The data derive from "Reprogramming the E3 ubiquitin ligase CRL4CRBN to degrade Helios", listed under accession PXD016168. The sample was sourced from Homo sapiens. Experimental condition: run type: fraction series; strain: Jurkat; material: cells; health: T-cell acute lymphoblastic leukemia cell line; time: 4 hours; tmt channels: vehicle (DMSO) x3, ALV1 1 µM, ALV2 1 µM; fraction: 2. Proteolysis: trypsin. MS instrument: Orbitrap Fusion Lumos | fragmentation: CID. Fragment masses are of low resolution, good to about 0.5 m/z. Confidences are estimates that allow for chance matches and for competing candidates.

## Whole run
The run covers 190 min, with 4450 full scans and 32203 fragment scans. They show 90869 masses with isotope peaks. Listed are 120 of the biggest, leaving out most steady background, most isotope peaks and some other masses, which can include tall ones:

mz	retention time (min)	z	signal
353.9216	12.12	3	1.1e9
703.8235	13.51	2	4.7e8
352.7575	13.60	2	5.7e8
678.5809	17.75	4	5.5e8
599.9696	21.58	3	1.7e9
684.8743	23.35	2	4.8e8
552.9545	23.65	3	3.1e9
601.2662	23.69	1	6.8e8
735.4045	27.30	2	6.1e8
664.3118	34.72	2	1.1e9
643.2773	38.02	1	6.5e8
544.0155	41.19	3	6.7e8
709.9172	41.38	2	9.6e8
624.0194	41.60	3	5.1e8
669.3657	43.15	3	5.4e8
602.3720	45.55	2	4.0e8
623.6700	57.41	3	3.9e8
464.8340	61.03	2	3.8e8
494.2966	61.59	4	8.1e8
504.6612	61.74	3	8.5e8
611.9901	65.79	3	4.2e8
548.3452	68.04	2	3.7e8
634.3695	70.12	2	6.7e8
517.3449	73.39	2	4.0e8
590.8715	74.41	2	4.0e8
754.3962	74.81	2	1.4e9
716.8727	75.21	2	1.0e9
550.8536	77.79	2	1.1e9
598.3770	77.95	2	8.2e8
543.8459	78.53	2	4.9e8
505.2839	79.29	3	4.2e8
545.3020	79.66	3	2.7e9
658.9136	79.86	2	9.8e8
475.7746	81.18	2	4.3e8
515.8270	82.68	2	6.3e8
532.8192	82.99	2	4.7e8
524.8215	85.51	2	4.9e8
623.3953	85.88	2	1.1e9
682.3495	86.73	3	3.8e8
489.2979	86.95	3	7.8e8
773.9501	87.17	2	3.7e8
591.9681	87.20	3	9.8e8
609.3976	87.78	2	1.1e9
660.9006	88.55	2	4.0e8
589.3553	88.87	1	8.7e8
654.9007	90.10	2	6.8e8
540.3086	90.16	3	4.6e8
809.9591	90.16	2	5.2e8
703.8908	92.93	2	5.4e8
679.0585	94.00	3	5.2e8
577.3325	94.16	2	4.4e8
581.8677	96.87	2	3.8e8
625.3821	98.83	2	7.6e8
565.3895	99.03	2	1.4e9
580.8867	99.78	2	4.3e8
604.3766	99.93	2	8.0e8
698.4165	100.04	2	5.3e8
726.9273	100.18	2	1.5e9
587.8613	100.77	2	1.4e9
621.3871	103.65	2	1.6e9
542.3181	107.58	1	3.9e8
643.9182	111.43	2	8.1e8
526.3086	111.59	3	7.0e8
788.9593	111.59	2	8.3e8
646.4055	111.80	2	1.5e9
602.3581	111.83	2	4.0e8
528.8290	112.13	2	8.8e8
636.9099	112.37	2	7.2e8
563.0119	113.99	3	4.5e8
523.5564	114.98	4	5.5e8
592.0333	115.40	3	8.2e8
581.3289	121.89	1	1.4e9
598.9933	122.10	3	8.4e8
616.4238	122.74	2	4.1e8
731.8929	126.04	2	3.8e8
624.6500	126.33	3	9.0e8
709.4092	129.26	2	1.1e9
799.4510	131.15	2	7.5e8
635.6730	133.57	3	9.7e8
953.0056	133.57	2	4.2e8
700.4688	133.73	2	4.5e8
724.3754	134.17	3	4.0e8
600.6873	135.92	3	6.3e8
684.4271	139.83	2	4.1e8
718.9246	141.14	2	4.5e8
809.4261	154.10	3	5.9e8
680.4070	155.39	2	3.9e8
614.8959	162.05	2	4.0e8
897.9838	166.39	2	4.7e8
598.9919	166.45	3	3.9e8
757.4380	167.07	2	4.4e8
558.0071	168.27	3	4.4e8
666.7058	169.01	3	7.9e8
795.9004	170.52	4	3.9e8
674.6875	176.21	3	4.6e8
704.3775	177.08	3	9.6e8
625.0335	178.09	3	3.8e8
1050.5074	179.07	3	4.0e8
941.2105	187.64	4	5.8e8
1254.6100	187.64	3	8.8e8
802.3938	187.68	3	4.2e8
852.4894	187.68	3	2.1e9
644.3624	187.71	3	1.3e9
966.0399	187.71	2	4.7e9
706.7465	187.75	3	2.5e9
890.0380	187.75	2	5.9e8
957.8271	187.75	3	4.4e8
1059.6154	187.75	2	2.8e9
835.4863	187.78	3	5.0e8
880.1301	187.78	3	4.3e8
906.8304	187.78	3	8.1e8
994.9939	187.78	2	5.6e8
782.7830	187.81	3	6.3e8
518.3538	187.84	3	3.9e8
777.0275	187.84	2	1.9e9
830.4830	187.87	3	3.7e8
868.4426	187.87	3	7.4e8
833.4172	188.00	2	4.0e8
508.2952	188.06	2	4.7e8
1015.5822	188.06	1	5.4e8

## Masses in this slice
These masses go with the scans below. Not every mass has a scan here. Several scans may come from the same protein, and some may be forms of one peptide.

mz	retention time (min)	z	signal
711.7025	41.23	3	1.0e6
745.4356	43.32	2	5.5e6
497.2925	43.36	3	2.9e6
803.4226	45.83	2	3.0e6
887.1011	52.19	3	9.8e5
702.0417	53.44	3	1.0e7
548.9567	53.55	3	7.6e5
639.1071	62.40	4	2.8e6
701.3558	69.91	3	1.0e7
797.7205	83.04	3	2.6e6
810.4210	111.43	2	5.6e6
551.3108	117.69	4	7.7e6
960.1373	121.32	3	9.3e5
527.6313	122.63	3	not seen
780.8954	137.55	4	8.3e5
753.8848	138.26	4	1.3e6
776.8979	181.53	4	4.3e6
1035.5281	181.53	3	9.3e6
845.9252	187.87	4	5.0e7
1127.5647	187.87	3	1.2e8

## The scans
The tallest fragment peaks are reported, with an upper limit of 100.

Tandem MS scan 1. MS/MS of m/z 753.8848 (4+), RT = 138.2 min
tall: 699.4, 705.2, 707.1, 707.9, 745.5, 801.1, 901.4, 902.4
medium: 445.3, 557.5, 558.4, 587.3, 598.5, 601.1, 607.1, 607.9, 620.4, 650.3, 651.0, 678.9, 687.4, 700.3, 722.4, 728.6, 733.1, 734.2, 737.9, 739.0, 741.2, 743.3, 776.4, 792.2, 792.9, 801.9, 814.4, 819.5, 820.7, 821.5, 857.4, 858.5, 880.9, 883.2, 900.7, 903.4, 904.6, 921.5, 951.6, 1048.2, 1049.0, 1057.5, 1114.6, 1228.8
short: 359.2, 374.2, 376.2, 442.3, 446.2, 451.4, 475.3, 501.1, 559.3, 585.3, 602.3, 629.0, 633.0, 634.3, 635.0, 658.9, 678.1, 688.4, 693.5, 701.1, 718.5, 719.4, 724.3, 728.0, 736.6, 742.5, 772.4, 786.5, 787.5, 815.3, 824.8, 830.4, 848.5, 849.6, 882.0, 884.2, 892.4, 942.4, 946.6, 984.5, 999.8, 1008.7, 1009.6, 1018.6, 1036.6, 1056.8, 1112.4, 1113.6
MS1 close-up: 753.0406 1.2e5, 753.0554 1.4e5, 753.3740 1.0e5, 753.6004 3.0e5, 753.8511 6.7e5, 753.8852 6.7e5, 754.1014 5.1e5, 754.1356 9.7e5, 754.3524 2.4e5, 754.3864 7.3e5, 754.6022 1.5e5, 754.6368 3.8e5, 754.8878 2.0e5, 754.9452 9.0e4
Call: (tmt)-EPEDNSPNTC(cam)QVISVIQDHPFK(tmt), probability 99%
Peaks accounted for:
y1: 376.2
y3: 620.4
y7: 1113.6
y8++: 607.1
y9++: 650.3
y10++: 707.1
y12++: 820.7
y13++: 900.7
b3: 585.3
b5: 814.4
b6: 901.4
b8: 1112.4
b12++: 801.1
b13++: 857.4
b5 13C: 815.3
b6 13C: 902.4

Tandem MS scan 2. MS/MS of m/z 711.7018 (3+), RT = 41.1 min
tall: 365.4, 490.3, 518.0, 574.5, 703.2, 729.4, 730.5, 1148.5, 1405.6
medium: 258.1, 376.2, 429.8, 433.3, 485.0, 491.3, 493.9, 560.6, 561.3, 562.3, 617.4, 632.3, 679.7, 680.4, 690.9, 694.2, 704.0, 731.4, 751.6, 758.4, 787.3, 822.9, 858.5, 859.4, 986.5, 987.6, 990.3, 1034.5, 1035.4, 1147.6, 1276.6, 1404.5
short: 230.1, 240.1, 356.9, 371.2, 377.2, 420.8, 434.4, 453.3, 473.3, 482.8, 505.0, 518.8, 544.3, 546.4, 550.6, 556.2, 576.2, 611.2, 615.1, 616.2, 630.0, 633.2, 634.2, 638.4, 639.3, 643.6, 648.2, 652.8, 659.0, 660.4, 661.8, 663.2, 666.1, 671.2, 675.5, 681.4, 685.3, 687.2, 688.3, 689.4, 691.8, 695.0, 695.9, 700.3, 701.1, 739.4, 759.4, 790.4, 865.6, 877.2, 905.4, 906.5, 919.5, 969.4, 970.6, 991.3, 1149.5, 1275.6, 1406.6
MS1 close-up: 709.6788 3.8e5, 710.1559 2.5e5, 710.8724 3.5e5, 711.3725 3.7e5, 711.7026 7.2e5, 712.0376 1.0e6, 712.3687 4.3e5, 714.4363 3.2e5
Call: (tmt)-EQEAAM(ox)EIQEPAANK(tmt), probability 99%
Peaks accounted for:
y1: 376.2
y2: 490.3
y3: 561.3
y4: 632.3
y5: 729.4
y5++: 365.4
y6: 858.5
y7: 986.5
y7++: 493.9
y10++: 688.3
b3: 616.2
b4: 687.2
b5: 758.4
b6: 905.4
b7: 1034.5
b7++: 518.0
b8: 1147.6
b8++: 574.5
b9: 1275.6
b10: 1404.5
b10++: 703.2
b12++: 787.3
y2-NH3: 473.3
y3-NH3: 544.3
y10-H2O++ or y10-NH3++: 679.7
y1 13C: 377.2
y2 13C: 491.3
y3 13C: 562.3

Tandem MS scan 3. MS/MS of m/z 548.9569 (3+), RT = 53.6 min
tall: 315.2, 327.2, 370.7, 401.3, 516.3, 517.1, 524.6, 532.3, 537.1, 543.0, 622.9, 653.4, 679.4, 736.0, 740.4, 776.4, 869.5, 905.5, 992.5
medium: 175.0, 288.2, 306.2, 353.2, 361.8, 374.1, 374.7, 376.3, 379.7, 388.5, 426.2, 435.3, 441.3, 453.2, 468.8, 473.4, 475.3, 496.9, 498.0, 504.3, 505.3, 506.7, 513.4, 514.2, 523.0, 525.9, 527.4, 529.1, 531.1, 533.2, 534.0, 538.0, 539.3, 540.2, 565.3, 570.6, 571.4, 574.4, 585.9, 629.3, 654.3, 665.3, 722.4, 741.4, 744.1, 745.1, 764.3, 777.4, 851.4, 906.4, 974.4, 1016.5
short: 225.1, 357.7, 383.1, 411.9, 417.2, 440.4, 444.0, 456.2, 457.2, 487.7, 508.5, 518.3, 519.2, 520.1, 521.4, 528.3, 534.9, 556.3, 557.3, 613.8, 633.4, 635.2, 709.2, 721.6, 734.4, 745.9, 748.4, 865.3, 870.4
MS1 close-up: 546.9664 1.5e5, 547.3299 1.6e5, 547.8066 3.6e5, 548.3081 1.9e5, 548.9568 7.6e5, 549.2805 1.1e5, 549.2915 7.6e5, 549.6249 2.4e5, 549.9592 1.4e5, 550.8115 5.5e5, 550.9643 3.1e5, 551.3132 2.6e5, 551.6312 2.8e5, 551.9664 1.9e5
Call: (tmt)-SASGPFESHDLLR, probability 99%
Peaks accounted for:
y1: 175.0
y2: 288.2
y3: 401.3
y4: 516.3
y5: 653.4
y5++: 327.2
y6: 740.4
y6++: 370.7
y7: 869.5
y7++: 435.3
y8: 1016.5
y9++: 557.3
y10++: 585.9
y12++: 665.3
b3: 475.3
b4: 532.3
b6: 776.4
b7: 905.5
b7++: 453.2
b8: 992.5
b8++: 496.9
b9++: 565.3
b10++: 622.9
b11++: 679.4
b12++: 736.0
y6-H2O: 722.4
y7-H2O++: 426.2
b3-H2O: 457.2
b8-H2O: 974.4
parent-H2O+++: 543.0
y4 13C: 517.1
b4 13C: 533.2
y5 13C: 654.3
y6 13C: 741.4
b6 13C: 777.4
y7 13C: 870.4
b7 13C: 906.4

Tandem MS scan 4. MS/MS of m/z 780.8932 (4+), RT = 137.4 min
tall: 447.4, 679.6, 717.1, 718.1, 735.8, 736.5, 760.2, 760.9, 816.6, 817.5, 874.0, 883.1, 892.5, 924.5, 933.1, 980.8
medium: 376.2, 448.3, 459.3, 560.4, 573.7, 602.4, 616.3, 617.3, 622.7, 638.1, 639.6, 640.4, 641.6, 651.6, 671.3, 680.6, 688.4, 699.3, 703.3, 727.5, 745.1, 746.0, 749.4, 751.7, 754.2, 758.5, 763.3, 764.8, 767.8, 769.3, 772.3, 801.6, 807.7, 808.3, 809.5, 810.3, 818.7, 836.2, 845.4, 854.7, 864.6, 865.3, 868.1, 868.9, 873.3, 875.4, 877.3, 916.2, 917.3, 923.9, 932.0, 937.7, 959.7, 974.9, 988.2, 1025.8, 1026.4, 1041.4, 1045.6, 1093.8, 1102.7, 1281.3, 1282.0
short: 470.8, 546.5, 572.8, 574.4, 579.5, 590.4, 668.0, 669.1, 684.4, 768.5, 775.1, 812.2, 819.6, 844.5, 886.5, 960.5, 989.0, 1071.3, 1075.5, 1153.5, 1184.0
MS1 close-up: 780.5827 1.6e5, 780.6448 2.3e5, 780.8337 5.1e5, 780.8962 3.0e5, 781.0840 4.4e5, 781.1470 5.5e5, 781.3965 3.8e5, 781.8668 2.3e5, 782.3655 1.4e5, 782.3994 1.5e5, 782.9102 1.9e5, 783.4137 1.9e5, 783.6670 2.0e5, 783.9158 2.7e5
Call: (tmt)-DGDVTVTNDGATILSMM(ox)DVDHQIAK(tmt), probability 75%; or (tmt)-DGDVTVTNDGATILSM(ox)MDVDHQIAK(tmt), probability 20%
The site of the modification is ambiguous.
Peaks accounted for, assuming the first:
y1: 376.2
y2: 447.4
y3: 560.4
y4: 688.4
y9++: 651.6
y13++: 873.3
y14++: 923.9
y15++: 959.7
y16++: 988.2
y17++: 1045.6
y18++: 1102.7
y19+++: 769.3
y22+++: 868.9
b4: 616.3
b13++: 745.1
b14++: 801.6
b22++: 1281.3
b12-H2O++: 679.6
y10++ or b5: 717.1
y18+++ or b13-H2O++: 735.8
b6 or y12++: 816.6
y2 13C: 448.3
b4 13C: 617.3

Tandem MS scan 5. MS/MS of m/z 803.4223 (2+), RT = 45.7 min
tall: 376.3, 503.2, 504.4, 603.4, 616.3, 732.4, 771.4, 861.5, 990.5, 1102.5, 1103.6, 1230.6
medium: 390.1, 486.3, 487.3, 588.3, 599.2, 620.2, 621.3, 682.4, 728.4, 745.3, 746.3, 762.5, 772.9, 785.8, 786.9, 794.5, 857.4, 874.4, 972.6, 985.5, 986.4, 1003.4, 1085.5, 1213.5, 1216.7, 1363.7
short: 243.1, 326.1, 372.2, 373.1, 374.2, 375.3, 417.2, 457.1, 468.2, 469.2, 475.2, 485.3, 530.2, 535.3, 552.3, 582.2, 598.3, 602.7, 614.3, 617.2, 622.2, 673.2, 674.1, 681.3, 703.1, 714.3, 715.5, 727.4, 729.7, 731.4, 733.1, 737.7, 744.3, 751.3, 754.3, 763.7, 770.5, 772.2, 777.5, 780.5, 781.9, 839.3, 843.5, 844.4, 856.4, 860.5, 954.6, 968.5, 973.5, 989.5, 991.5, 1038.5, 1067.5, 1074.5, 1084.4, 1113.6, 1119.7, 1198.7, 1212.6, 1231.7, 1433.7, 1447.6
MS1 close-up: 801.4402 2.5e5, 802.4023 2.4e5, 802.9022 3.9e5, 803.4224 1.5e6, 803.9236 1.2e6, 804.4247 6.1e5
Call: NQM(ox)LIEEEVQK(tmt), probability 99%
Peaks accounted for:
y1: 376.3
y2: 504.4
y3: 603.4
y4: 732.4
y5: 861.5
y6: 990.5
y7: 1103.6
y7++: 552.3
y8: 1216.7
y9: 1363.7
y9++: 682.4
b2: 243.1
b3: 390.1
b4: 503.2
b5: 616.3
b6: 745.3
b7: 874.4
b8: 1003.4
b9: 1102.5
b10: 1230.6
y5-H2O: 843.5
y6-H2O: 972.6
b3-NH3: 373.1
b4-H2O: 485.3
b5-H2O: 598.3
b5-NH3: 599.2
b6-NH3: 728.4
b7-H2O: 856.4
b7-NH3: 857.4
b8-H2O: 985.5
b8-NH3: 986.4
b9-H2O: 1084.4
b9-NH3: 1085.5
b10-H2O: 1212.6
b10-NH3: 1213.5
a4: 475.2
a5: 588.3
parent-H2O++: 794.5
b5 13C: 617.2
b6 13C: 746.3
y6 13C: 991.5
b10 13C: 1231.7

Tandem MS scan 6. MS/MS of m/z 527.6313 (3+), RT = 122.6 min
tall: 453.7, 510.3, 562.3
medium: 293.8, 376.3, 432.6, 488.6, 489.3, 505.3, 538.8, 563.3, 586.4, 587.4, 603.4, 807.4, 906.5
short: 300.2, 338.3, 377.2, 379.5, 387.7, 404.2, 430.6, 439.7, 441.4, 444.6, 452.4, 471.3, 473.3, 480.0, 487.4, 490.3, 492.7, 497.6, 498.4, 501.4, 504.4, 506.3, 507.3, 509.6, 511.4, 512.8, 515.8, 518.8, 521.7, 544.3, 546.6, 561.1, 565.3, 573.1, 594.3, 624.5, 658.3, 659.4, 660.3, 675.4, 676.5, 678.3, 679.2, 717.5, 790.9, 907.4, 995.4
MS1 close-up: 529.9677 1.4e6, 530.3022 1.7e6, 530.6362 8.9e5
Call: (tmt)-M(ox)MGLEVLGEK(tmt), probability 85%; or (tmt)-MM(ox)GLEVLGEK(tmt), probability 10%
The site of the modification is ambiguous.
Peaks accounted for, assuming the first:
y1: 376.3
y2: 505.3
y3: 562.3
y4: 675.4
y4++: 338.3
y5++: 387.7
b3: 565.3
b5: 807.4
b6: 906.5
b6++: 453.7
b7++: 510.3
b8++: 538.8
y3-H2O: 544.3
y2 13C: 506.3
y3 13C: 563.3
y4 13C: 676.5
b6 13C: 907.4

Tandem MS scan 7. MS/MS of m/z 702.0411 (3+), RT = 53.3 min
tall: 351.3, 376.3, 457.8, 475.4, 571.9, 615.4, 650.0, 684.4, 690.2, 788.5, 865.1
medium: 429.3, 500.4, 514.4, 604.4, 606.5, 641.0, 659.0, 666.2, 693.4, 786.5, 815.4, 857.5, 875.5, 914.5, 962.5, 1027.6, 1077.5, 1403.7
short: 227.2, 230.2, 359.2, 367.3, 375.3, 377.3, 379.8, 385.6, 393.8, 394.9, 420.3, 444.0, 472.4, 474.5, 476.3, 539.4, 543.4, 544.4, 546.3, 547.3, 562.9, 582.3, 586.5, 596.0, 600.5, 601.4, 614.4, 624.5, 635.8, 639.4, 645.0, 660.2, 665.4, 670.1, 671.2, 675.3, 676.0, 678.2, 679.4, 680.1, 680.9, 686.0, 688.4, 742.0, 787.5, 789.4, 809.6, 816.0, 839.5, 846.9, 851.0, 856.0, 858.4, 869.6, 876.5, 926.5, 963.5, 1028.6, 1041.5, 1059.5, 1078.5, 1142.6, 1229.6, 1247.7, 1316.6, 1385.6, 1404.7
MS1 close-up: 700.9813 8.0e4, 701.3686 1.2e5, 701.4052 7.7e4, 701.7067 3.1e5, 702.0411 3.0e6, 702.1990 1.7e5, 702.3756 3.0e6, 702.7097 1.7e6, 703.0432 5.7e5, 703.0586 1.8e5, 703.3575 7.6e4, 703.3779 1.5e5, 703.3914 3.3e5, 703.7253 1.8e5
Call: none found

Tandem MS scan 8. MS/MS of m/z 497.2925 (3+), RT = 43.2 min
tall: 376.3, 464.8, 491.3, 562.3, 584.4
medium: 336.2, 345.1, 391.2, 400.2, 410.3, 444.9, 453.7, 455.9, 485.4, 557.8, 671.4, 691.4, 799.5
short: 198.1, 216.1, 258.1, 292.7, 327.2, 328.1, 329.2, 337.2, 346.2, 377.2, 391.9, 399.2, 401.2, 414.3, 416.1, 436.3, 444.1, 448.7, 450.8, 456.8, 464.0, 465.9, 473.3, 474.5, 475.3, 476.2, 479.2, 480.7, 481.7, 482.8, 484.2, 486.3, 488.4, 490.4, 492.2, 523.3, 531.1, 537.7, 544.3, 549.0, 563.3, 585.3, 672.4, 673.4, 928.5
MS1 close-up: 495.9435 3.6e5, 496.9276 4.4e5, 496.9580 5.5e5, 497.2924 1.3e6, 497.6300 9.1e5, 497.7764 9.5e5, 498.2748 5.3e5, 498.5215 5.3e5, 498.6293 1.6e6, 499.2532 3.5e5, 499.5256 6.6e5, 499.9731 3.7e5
Call: (tmt)-ALAVSQEADK(tmt), probability 99%
Peaks accounted for:
y1: 376.3
y2: 491.3
y3: 562.3
y4: 691.4
y5++: 410.3
y6++: 453.7
b3: 485.4
b4: 584.4
b5: 671.4
b5++: 336.2
b6: 799.5
b6++: 400.2
b7: 928.5
b7++: 464.8
b9++: 557.8
y2-H2O: 473.3
y3-H2O: 544.3
b5-H2O++: 327.2
b6-H2O++: 391.2
b7-H2O++: 455.9
y1 13C: 377.2
b3 13C: 486.3
y2 13C: 492.2
y3 13C: 563.3
b4 13C: 585.3
b5 13C: 672.4

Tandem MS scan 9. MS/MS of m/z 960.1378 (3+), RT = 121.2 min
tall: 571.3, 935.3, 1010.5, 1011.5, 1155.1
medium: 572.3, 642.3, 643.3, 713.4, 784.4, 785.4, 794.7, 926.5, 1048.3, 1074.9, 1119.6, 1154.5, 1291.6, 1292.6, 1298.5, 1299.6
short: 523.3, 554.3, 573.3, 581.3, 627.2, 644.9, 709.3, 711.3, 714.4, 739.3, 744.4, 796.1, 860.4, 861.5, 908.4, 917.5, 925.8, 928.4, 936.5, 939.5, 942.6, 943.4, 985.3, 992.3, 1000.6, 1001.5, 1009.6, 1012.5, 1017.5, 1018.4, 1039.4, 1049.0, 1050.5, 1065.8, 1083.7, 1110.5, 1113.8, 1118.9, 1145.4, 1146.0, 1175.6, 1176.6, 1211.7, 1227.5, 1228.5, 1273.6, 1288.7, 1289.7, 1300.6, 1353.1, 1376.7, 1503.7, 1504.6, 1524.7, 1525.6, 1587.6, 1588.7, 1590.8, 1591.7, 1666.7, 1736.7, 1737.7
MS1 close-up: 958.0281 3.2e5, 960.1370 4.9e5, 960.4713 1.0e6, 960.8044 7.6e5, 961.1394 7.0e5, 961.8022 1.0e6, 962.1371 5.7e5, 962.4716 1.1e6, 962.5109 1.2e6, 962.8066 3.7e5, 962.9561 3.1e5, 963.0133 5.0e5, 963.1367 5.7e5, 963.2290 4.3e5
Call: (tmt)-NLDPDPEPPSPDSPTETFAAPAEVR, probability 90%
Peaks accounted for:
y5: 571.3
y6: 642.3
y7: 713.4
y8: 860.4
y12: 1288.7
y12++: 644.9
y15++: 794.7
y18++: 935.3
b5: 784.4
b7: 1010.5
b10: 1291.6
b12: 1503.7
b18++: 1083.7
b19++: 1118.9
b18-H2O++ or b18-NH3++: 1074.9
y6 13C: 643.3
y7 13C: 714.4
y8 13C: 861.5
b7 13C: 1011.5
y12 13C: 1289.7
b10 13C: 1292.6
b12 13C: 1504.6

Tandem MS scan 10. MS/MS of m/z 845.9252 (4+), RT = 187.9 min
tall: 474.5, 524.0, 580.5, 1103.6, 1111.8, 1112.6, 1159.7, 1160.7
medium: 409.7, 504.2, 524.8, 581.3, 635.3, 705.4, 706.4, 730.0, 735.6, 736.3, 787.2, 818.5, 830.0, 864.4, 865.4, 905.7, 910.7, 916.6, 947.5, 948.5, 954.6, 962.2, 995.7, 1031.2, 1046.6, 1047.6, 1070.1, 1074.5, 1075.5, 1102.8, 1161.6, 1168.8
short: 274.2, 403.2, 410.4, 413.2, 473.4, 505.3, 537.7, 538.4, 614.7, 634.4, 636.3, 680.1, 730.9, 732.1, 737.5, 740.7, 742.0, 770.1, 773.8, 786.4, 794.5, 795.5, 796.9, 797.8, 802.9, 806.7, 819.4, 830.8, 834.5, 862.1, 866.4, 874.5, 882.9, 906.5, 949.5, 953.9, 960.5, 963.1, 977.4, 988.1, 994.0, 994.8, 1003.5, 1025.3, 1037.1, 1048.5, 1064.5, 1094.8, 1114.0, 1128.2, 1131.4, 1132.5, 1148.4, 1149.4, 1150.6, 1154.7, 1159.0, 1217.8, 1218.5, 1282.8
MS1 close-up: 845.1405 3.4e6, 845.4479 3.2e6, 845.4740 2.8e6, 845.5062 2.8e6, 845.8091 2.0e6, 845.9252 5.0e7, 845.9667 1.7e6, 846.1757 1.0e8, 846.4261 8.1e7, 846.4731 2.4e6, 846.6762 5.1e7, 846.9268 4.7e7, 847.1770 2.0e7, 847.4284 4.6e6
Call: (tmt)-AFADALEVIPMALSENSGM(ox)NPIQTMTEVR, probability 95%
Peaks accounted for:
y2: 274.2
y3: 403.2
y4: 504.2
y5: 635.3
y6: 736.3
y7: 864.4
y9: 1074.5
y20++: 1111.8
b4: 634.4
b5: 705.4
b6: 818.5
b7: 947.5
b7++: 474.5
b8: 1046.6
b8++: 524.0
b9: 1159.7
b9++: 580.5
b14++: 830.0
y8-NH3: 960.5
y4 13C: 505.3
y5 13C: 636.3
b5 13C: 706.4
y6 13C: 737.5
b6 13C: 819.4
y7 13C: 865.4
b7 13C: 948.5
b8 13C: 1047.6
b9 13C: 1160.7

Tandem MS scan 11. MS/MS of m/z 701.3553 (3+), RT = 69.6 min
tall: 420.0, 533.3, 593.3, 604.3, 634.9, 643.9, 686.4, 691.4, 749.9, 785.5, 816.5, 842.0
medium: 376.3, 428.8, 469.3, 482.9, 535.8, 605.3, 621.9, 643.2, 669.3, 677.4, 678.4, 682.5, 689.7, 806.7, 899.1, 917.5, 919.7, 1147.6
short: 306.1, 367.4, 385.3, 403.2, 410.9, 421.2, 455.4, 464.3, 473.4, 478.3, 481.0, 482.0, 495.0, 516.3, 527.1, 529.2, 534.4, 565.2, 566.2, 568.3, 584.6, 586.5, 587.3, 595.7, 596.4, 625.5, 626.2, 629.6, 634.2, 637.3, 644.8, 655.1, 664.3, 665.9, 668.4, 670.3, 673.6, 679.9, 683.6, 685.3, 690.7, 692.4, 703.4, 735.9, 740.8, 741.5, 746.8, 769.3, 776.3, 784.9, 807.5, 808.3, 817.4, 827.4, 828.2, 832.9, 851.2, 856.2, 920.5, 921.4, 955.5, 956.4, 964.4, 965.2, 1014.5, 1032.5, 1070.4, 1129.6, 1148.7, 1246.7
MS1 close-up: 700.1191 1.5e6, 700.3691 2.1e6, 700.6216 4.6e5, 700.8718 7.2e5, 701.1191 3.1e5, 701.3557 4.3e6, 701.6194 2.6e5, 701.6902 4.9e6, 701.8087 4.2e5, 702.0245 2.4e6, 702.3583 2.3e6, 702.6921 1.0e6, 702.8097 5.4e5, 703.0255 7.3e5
Call: (tmt)-HSNSNSVDDTIVALNMR, probability 99%
Peaks accounted for:
y2: 306.1
y4: 533.3
y5: 604.3
y7: 816.5
y8: 917.5
y9: 1032.5
y10: 1147.6
y11: 1246.7
b5: 769.3
b7: 955.5
b8++: 535.8
b9++: 593.3
b10++: 643.9
b12++: 749.9
b13++: 785.5
b14++: 842.0
b15++: 899.1
y3-NH3: 403.2
y4-NH3: 516.3
y6-H2O: 685.3
y6-NH3: 686.4
b4-H2O: 637.3
b7-H2O++: 469.3
b10-H2O++: 634.9
b11-H2O++: 691.4
y4 13C: 534.4
y5 13C: 605.3
y7 13C: 817.4
b7 13C: 956.4
y10 13C: 1148.7

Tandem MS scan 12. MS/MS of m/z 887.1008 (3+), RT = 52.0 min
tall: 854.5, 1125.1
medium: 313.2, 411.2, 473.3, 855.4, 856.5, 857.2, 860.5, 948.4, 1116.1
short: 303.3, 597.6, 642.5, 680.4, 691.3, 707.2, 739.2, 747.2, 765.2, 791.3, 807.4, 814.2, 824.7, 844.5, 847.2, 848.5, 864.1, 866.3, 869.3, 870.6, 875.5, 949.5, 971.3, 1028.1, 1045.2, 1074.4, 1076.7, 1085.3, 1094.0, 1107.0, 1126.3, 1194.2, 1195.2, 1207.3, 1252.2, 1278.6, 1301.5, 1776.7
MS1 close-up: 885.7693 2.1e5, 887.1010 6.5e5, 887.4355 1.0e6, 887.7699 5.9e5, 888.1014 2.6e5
Call: (tmt)-T(ph)PPPRPSPLEAGSDGC(cam)EEPK(tmt), probability 85%
Peaks accounted for:
y2: 473.3
y6: 948.4
y10: 1278.6
y17++: 1028.1
y18++: 1076.7
y19++: 1125.1
b1: 411.2
b14++: 856.5
y19-H2O++: 1116.1
b14-H3PO4++: 807.4
parent-H3PO4+++: 854.5
y6 13C: 949.5

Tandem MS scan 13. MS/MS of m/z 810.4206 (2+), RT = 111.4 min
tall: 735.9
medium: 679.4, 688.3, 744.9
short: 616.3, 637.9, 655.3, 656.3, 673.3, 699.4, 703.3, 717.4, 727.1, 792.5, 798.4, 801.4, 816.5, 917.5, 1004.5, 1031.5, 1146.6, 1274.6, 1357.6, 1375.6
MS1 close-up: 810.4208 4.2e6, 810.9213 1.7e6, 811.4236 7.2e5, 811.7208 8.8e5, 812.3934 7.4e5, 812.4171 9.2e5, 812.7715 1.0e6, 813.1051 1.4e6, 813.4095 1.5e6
Call: (tmt)-DGDVTVTNDGATIL, probability 90%
Peaks accounted for:
b4: 616.3
b5: 717.4
b6: 816.5
b7: 917.5
b8: 1031.5
b9: 1146.6
b11: 1274.6
b12: 1375.6
b6-H2O: 798.4
b12-H2O: 1357.6
parent-H2O++: 801.4

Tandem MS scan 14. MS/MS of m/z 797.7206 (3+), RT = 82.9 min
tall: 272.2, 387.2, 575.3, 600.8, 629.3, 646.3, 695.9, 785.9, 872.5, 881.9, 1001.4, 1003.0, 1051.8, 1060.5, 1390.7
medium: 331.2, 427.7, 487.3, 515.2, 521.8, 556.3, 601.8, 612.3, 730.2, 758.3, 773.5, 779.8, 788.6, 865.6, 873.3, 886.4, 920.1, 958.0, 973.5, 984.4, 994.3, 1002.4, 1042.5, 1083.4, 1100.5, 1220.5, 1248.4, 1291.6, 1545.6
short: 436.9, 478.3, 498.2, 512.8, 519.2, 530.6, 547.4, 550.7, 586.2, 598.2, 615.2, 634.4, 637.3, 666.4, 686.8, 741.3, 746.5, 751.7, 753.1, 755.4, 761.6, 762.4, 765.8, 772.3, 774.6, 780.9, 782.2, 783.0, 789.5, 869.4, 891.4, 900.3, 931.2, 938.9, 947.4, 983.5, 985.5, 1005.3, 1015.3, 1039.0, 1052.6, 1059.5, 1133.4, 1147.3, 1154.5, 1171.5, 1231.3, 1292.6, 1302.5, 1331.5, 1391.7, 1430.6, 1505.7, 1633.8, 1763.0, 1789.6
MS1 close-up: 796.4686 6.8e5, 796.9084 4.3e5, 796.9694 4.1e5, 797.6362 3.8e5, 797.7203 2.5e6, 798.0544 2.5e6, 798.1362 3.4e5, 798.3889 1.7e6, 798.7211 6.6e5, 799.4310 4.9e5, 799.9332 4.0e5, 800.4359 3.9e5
Call: (tmt)-TPFPTVTSC(cam)AVDQENQDPR, probability 99%
Peaks accounted for:
y2: 272.2
y3: 387.2
y4: 515.2
y5: 629.3
y6: 758.3
y7: 886.4
y8: 1001.4
y9: 1100.5
y9++: 550.7
y10: 1171.5
y10++: 586.2
y11: 1331.5
y11++: 666.4
b1: 331.2
b3: 575.3
b5: 773.5
b6: 872.5
b7++: 487.3
b9: 1220.5
b10: 1291.6
b10++: 646.3
b11: 1390.7
b11++: 695.9
b12: 1505.7
b13: 1633.8
b14: 1763.0
b14++: 881.9
b16++: 1003.0
y4-NH3: 498.2
y6-NH3: 741.3
y7-NH3: 869.4
y8-H2O: 983.5
y8-NH3: 984.4
y9-NH3: 1083.4
y10-NH3: 1154.5
b5-H2O: 755.4
b10-H2O++: 637.3
b11-H2O++: 686.8
b17-H2O++: 1051.8
a3: 547.4
b7 or y17-H2O++: 973.5
b8 or b17++: 1060.5
b5 13C: 774.6
b6 13C: 873.3
y8-NH3 13C: 985.5
y8 13C: 1002.4
b10 13C: 1292.6
b11 13C: 1391.7

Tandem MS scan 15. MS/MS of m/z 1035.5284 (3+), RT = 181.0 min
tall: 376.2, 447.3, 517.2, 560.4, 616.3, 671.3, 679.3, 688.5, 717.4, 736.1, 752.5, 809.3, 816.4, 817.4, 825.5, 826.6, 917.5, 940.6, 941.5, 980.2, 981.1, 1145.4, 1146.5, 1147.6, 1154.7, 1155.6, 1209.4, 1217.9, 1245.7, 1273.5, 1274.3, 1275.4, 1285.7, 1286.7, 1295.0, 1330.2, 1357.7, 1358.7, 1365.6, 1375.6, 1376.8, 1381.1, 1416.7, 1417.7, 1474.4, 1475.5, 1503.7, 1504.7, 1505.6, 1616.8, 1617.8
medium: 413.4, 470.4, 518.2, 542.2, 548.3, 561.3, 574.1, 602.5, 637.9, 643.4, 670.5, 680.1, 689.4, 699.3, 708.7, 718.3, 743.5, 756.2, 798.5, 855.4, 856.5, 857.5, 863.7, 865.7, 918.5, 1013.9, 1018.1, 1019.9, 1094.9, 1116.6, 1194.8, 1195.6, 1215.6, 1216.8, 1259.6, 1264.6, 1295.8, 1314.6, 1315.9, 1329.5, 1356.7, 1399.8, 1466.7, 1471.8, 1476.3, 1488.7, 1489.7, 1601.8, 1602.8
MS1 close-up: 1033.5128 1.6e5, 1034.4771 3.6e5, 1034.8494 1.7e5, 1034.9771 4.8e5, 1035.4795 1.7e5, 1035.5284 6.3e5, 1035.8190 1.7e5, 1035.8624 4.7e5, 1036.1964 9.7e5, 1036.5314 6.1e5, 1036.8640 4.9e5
Against scan 13, the neutral mass is about 1484.74 Da heavier. The peaks in common include scan 13's b4, b5, b6, b7, b9 and b12.
Call: (tmt)-DGDVTVTNDGATILSMMDVDHQIAK(tmt), probability 99%
Peaks accounted for:
y1: 376.2
y2: 447.3
y3: 560.4
y4: 688.5
y5: 825.5
y5++: 413.4
y6: 940.6
y8: 1154.7
y9: 1285.7
y9++: 643.4
y10: 1416.7
y11: 1503.7
y11++: 752.5
y12: 1616.8
y13++: 865.7
y16++: 980.2
y18++: 1094.9
y19++: 1145.4
y20++: 1194.8
y22++: 1295.0
b3: 517.2
b4: 616.3
b5: 717.4
b6: 816.4
b7: 917.5
b9: 1146.5
b12: 1375.6
b13: 1488.7
b14: 1601.8
b21++: 1209.4
b22++: 1273.5
b24++: 1365.6
b12-H2O: 1357.7
b12-H2O++: 679.3
b13-H2O++: 736.1
b3 13C: 518.2
y3 13C: 561.3
y4 13C: 689.4
b5 13C: 718.3
b6 13C: 817.4
y5 13C: 826.6
b7 13C: 918.5
y6 13C: 941.5
b9 13C: 1147.6
y9 13C: 1286.7
b12-H2O 13C: 1358.7
b12 13C: 1376.8
y10 13C: 1417.7
y11 13C: 1504.7
y12 13C: 1617.8

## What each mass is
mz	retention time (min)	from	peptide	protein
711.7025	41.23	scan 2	(tmt)-EQEAAM(ox)EIQEPAANK(tmt)	PHF3
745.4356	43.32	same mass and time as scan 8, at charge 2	(tmt)-ALAVSQEADK(tmt)	CCT5
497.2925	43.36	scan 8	(tmt)-ALAVSQEADK(tmt)	CCT5
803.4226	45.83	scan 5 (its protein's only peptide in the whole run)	NQM(ox)LIEEEVQK(tmt)	UCHL5 (rests on one peptide)
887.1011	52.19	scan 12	(tmt)-T(ph)PPPRPSPLEAGSDGC(cam)EEPK(tmt)	SPINDOC
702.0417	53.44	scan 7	not assigned	-
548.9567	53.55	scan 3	(tmt)-SASGPFESHDLLR	POMP
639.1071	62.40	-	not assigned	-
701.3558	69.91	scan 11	(tmt)-HSNSNSVDDTIVALNMR	NUP98
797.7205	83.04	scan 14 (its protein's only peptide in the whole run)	(tmt)-TPFPTVTSC(cam)AVDQENQDPR	TROAP (rests on one peptide)
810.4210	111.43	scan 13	(tmt)-DGDVTVTNDGATIL	CCT5
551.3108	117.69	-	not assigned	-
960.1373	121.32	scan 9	(tmt)-NLDPDPEPPSPDSPTETFAAPAEVR	SPINDOC
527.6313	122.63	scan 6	(tmt)-M(ox)MGLEVLGEK(tmt) (site uncertain)	NSUN2
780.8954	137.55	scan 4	(tmt)-DGDVTVTNDGATILSMM(ox)DVDHQIAK(tmt) (site uncertain)	CCT5
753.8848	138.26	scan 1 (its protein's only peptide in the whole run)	(tmt)-EPEDNSPNTC(cam)QVISVIQDHPFK(tmt)	HEMGN (rests on one peptide)
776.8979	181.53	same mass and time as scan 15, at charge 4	(tmt)-DGDVTVTNDGATILSMMDVDHQIAK(tmt)	CCT5
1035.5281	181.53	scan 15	(tmt)-DGDVTVTNDGATILSMMDVDHQIAK(tmt)	CCT5
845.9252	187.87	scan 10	(tmt)-AFADALEVIPMALSENSGM(ox)NPIQTMTEVR	CCT5
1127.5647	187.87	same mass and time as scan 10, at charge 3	(tmt)-AFADALEVIPMALSENSGM(ox)NPIQTMTEVR	CCT5

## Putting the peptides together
- Scans 4, 8, 10, 13 and 15: 4 peptides of T-complex protein 1 subunit epsilon (CCT5, P48643). These scans cover residues 65-89, 430-439 and 450-478 of its 541 residues.
- Scans 9 and 12: 2 peptides of Spindlin interactor and repressor of chromatin-binding protein (SPINDOC, Q9BUA3). These scans cover residues 49-68 and 239-263 of its 381 residues.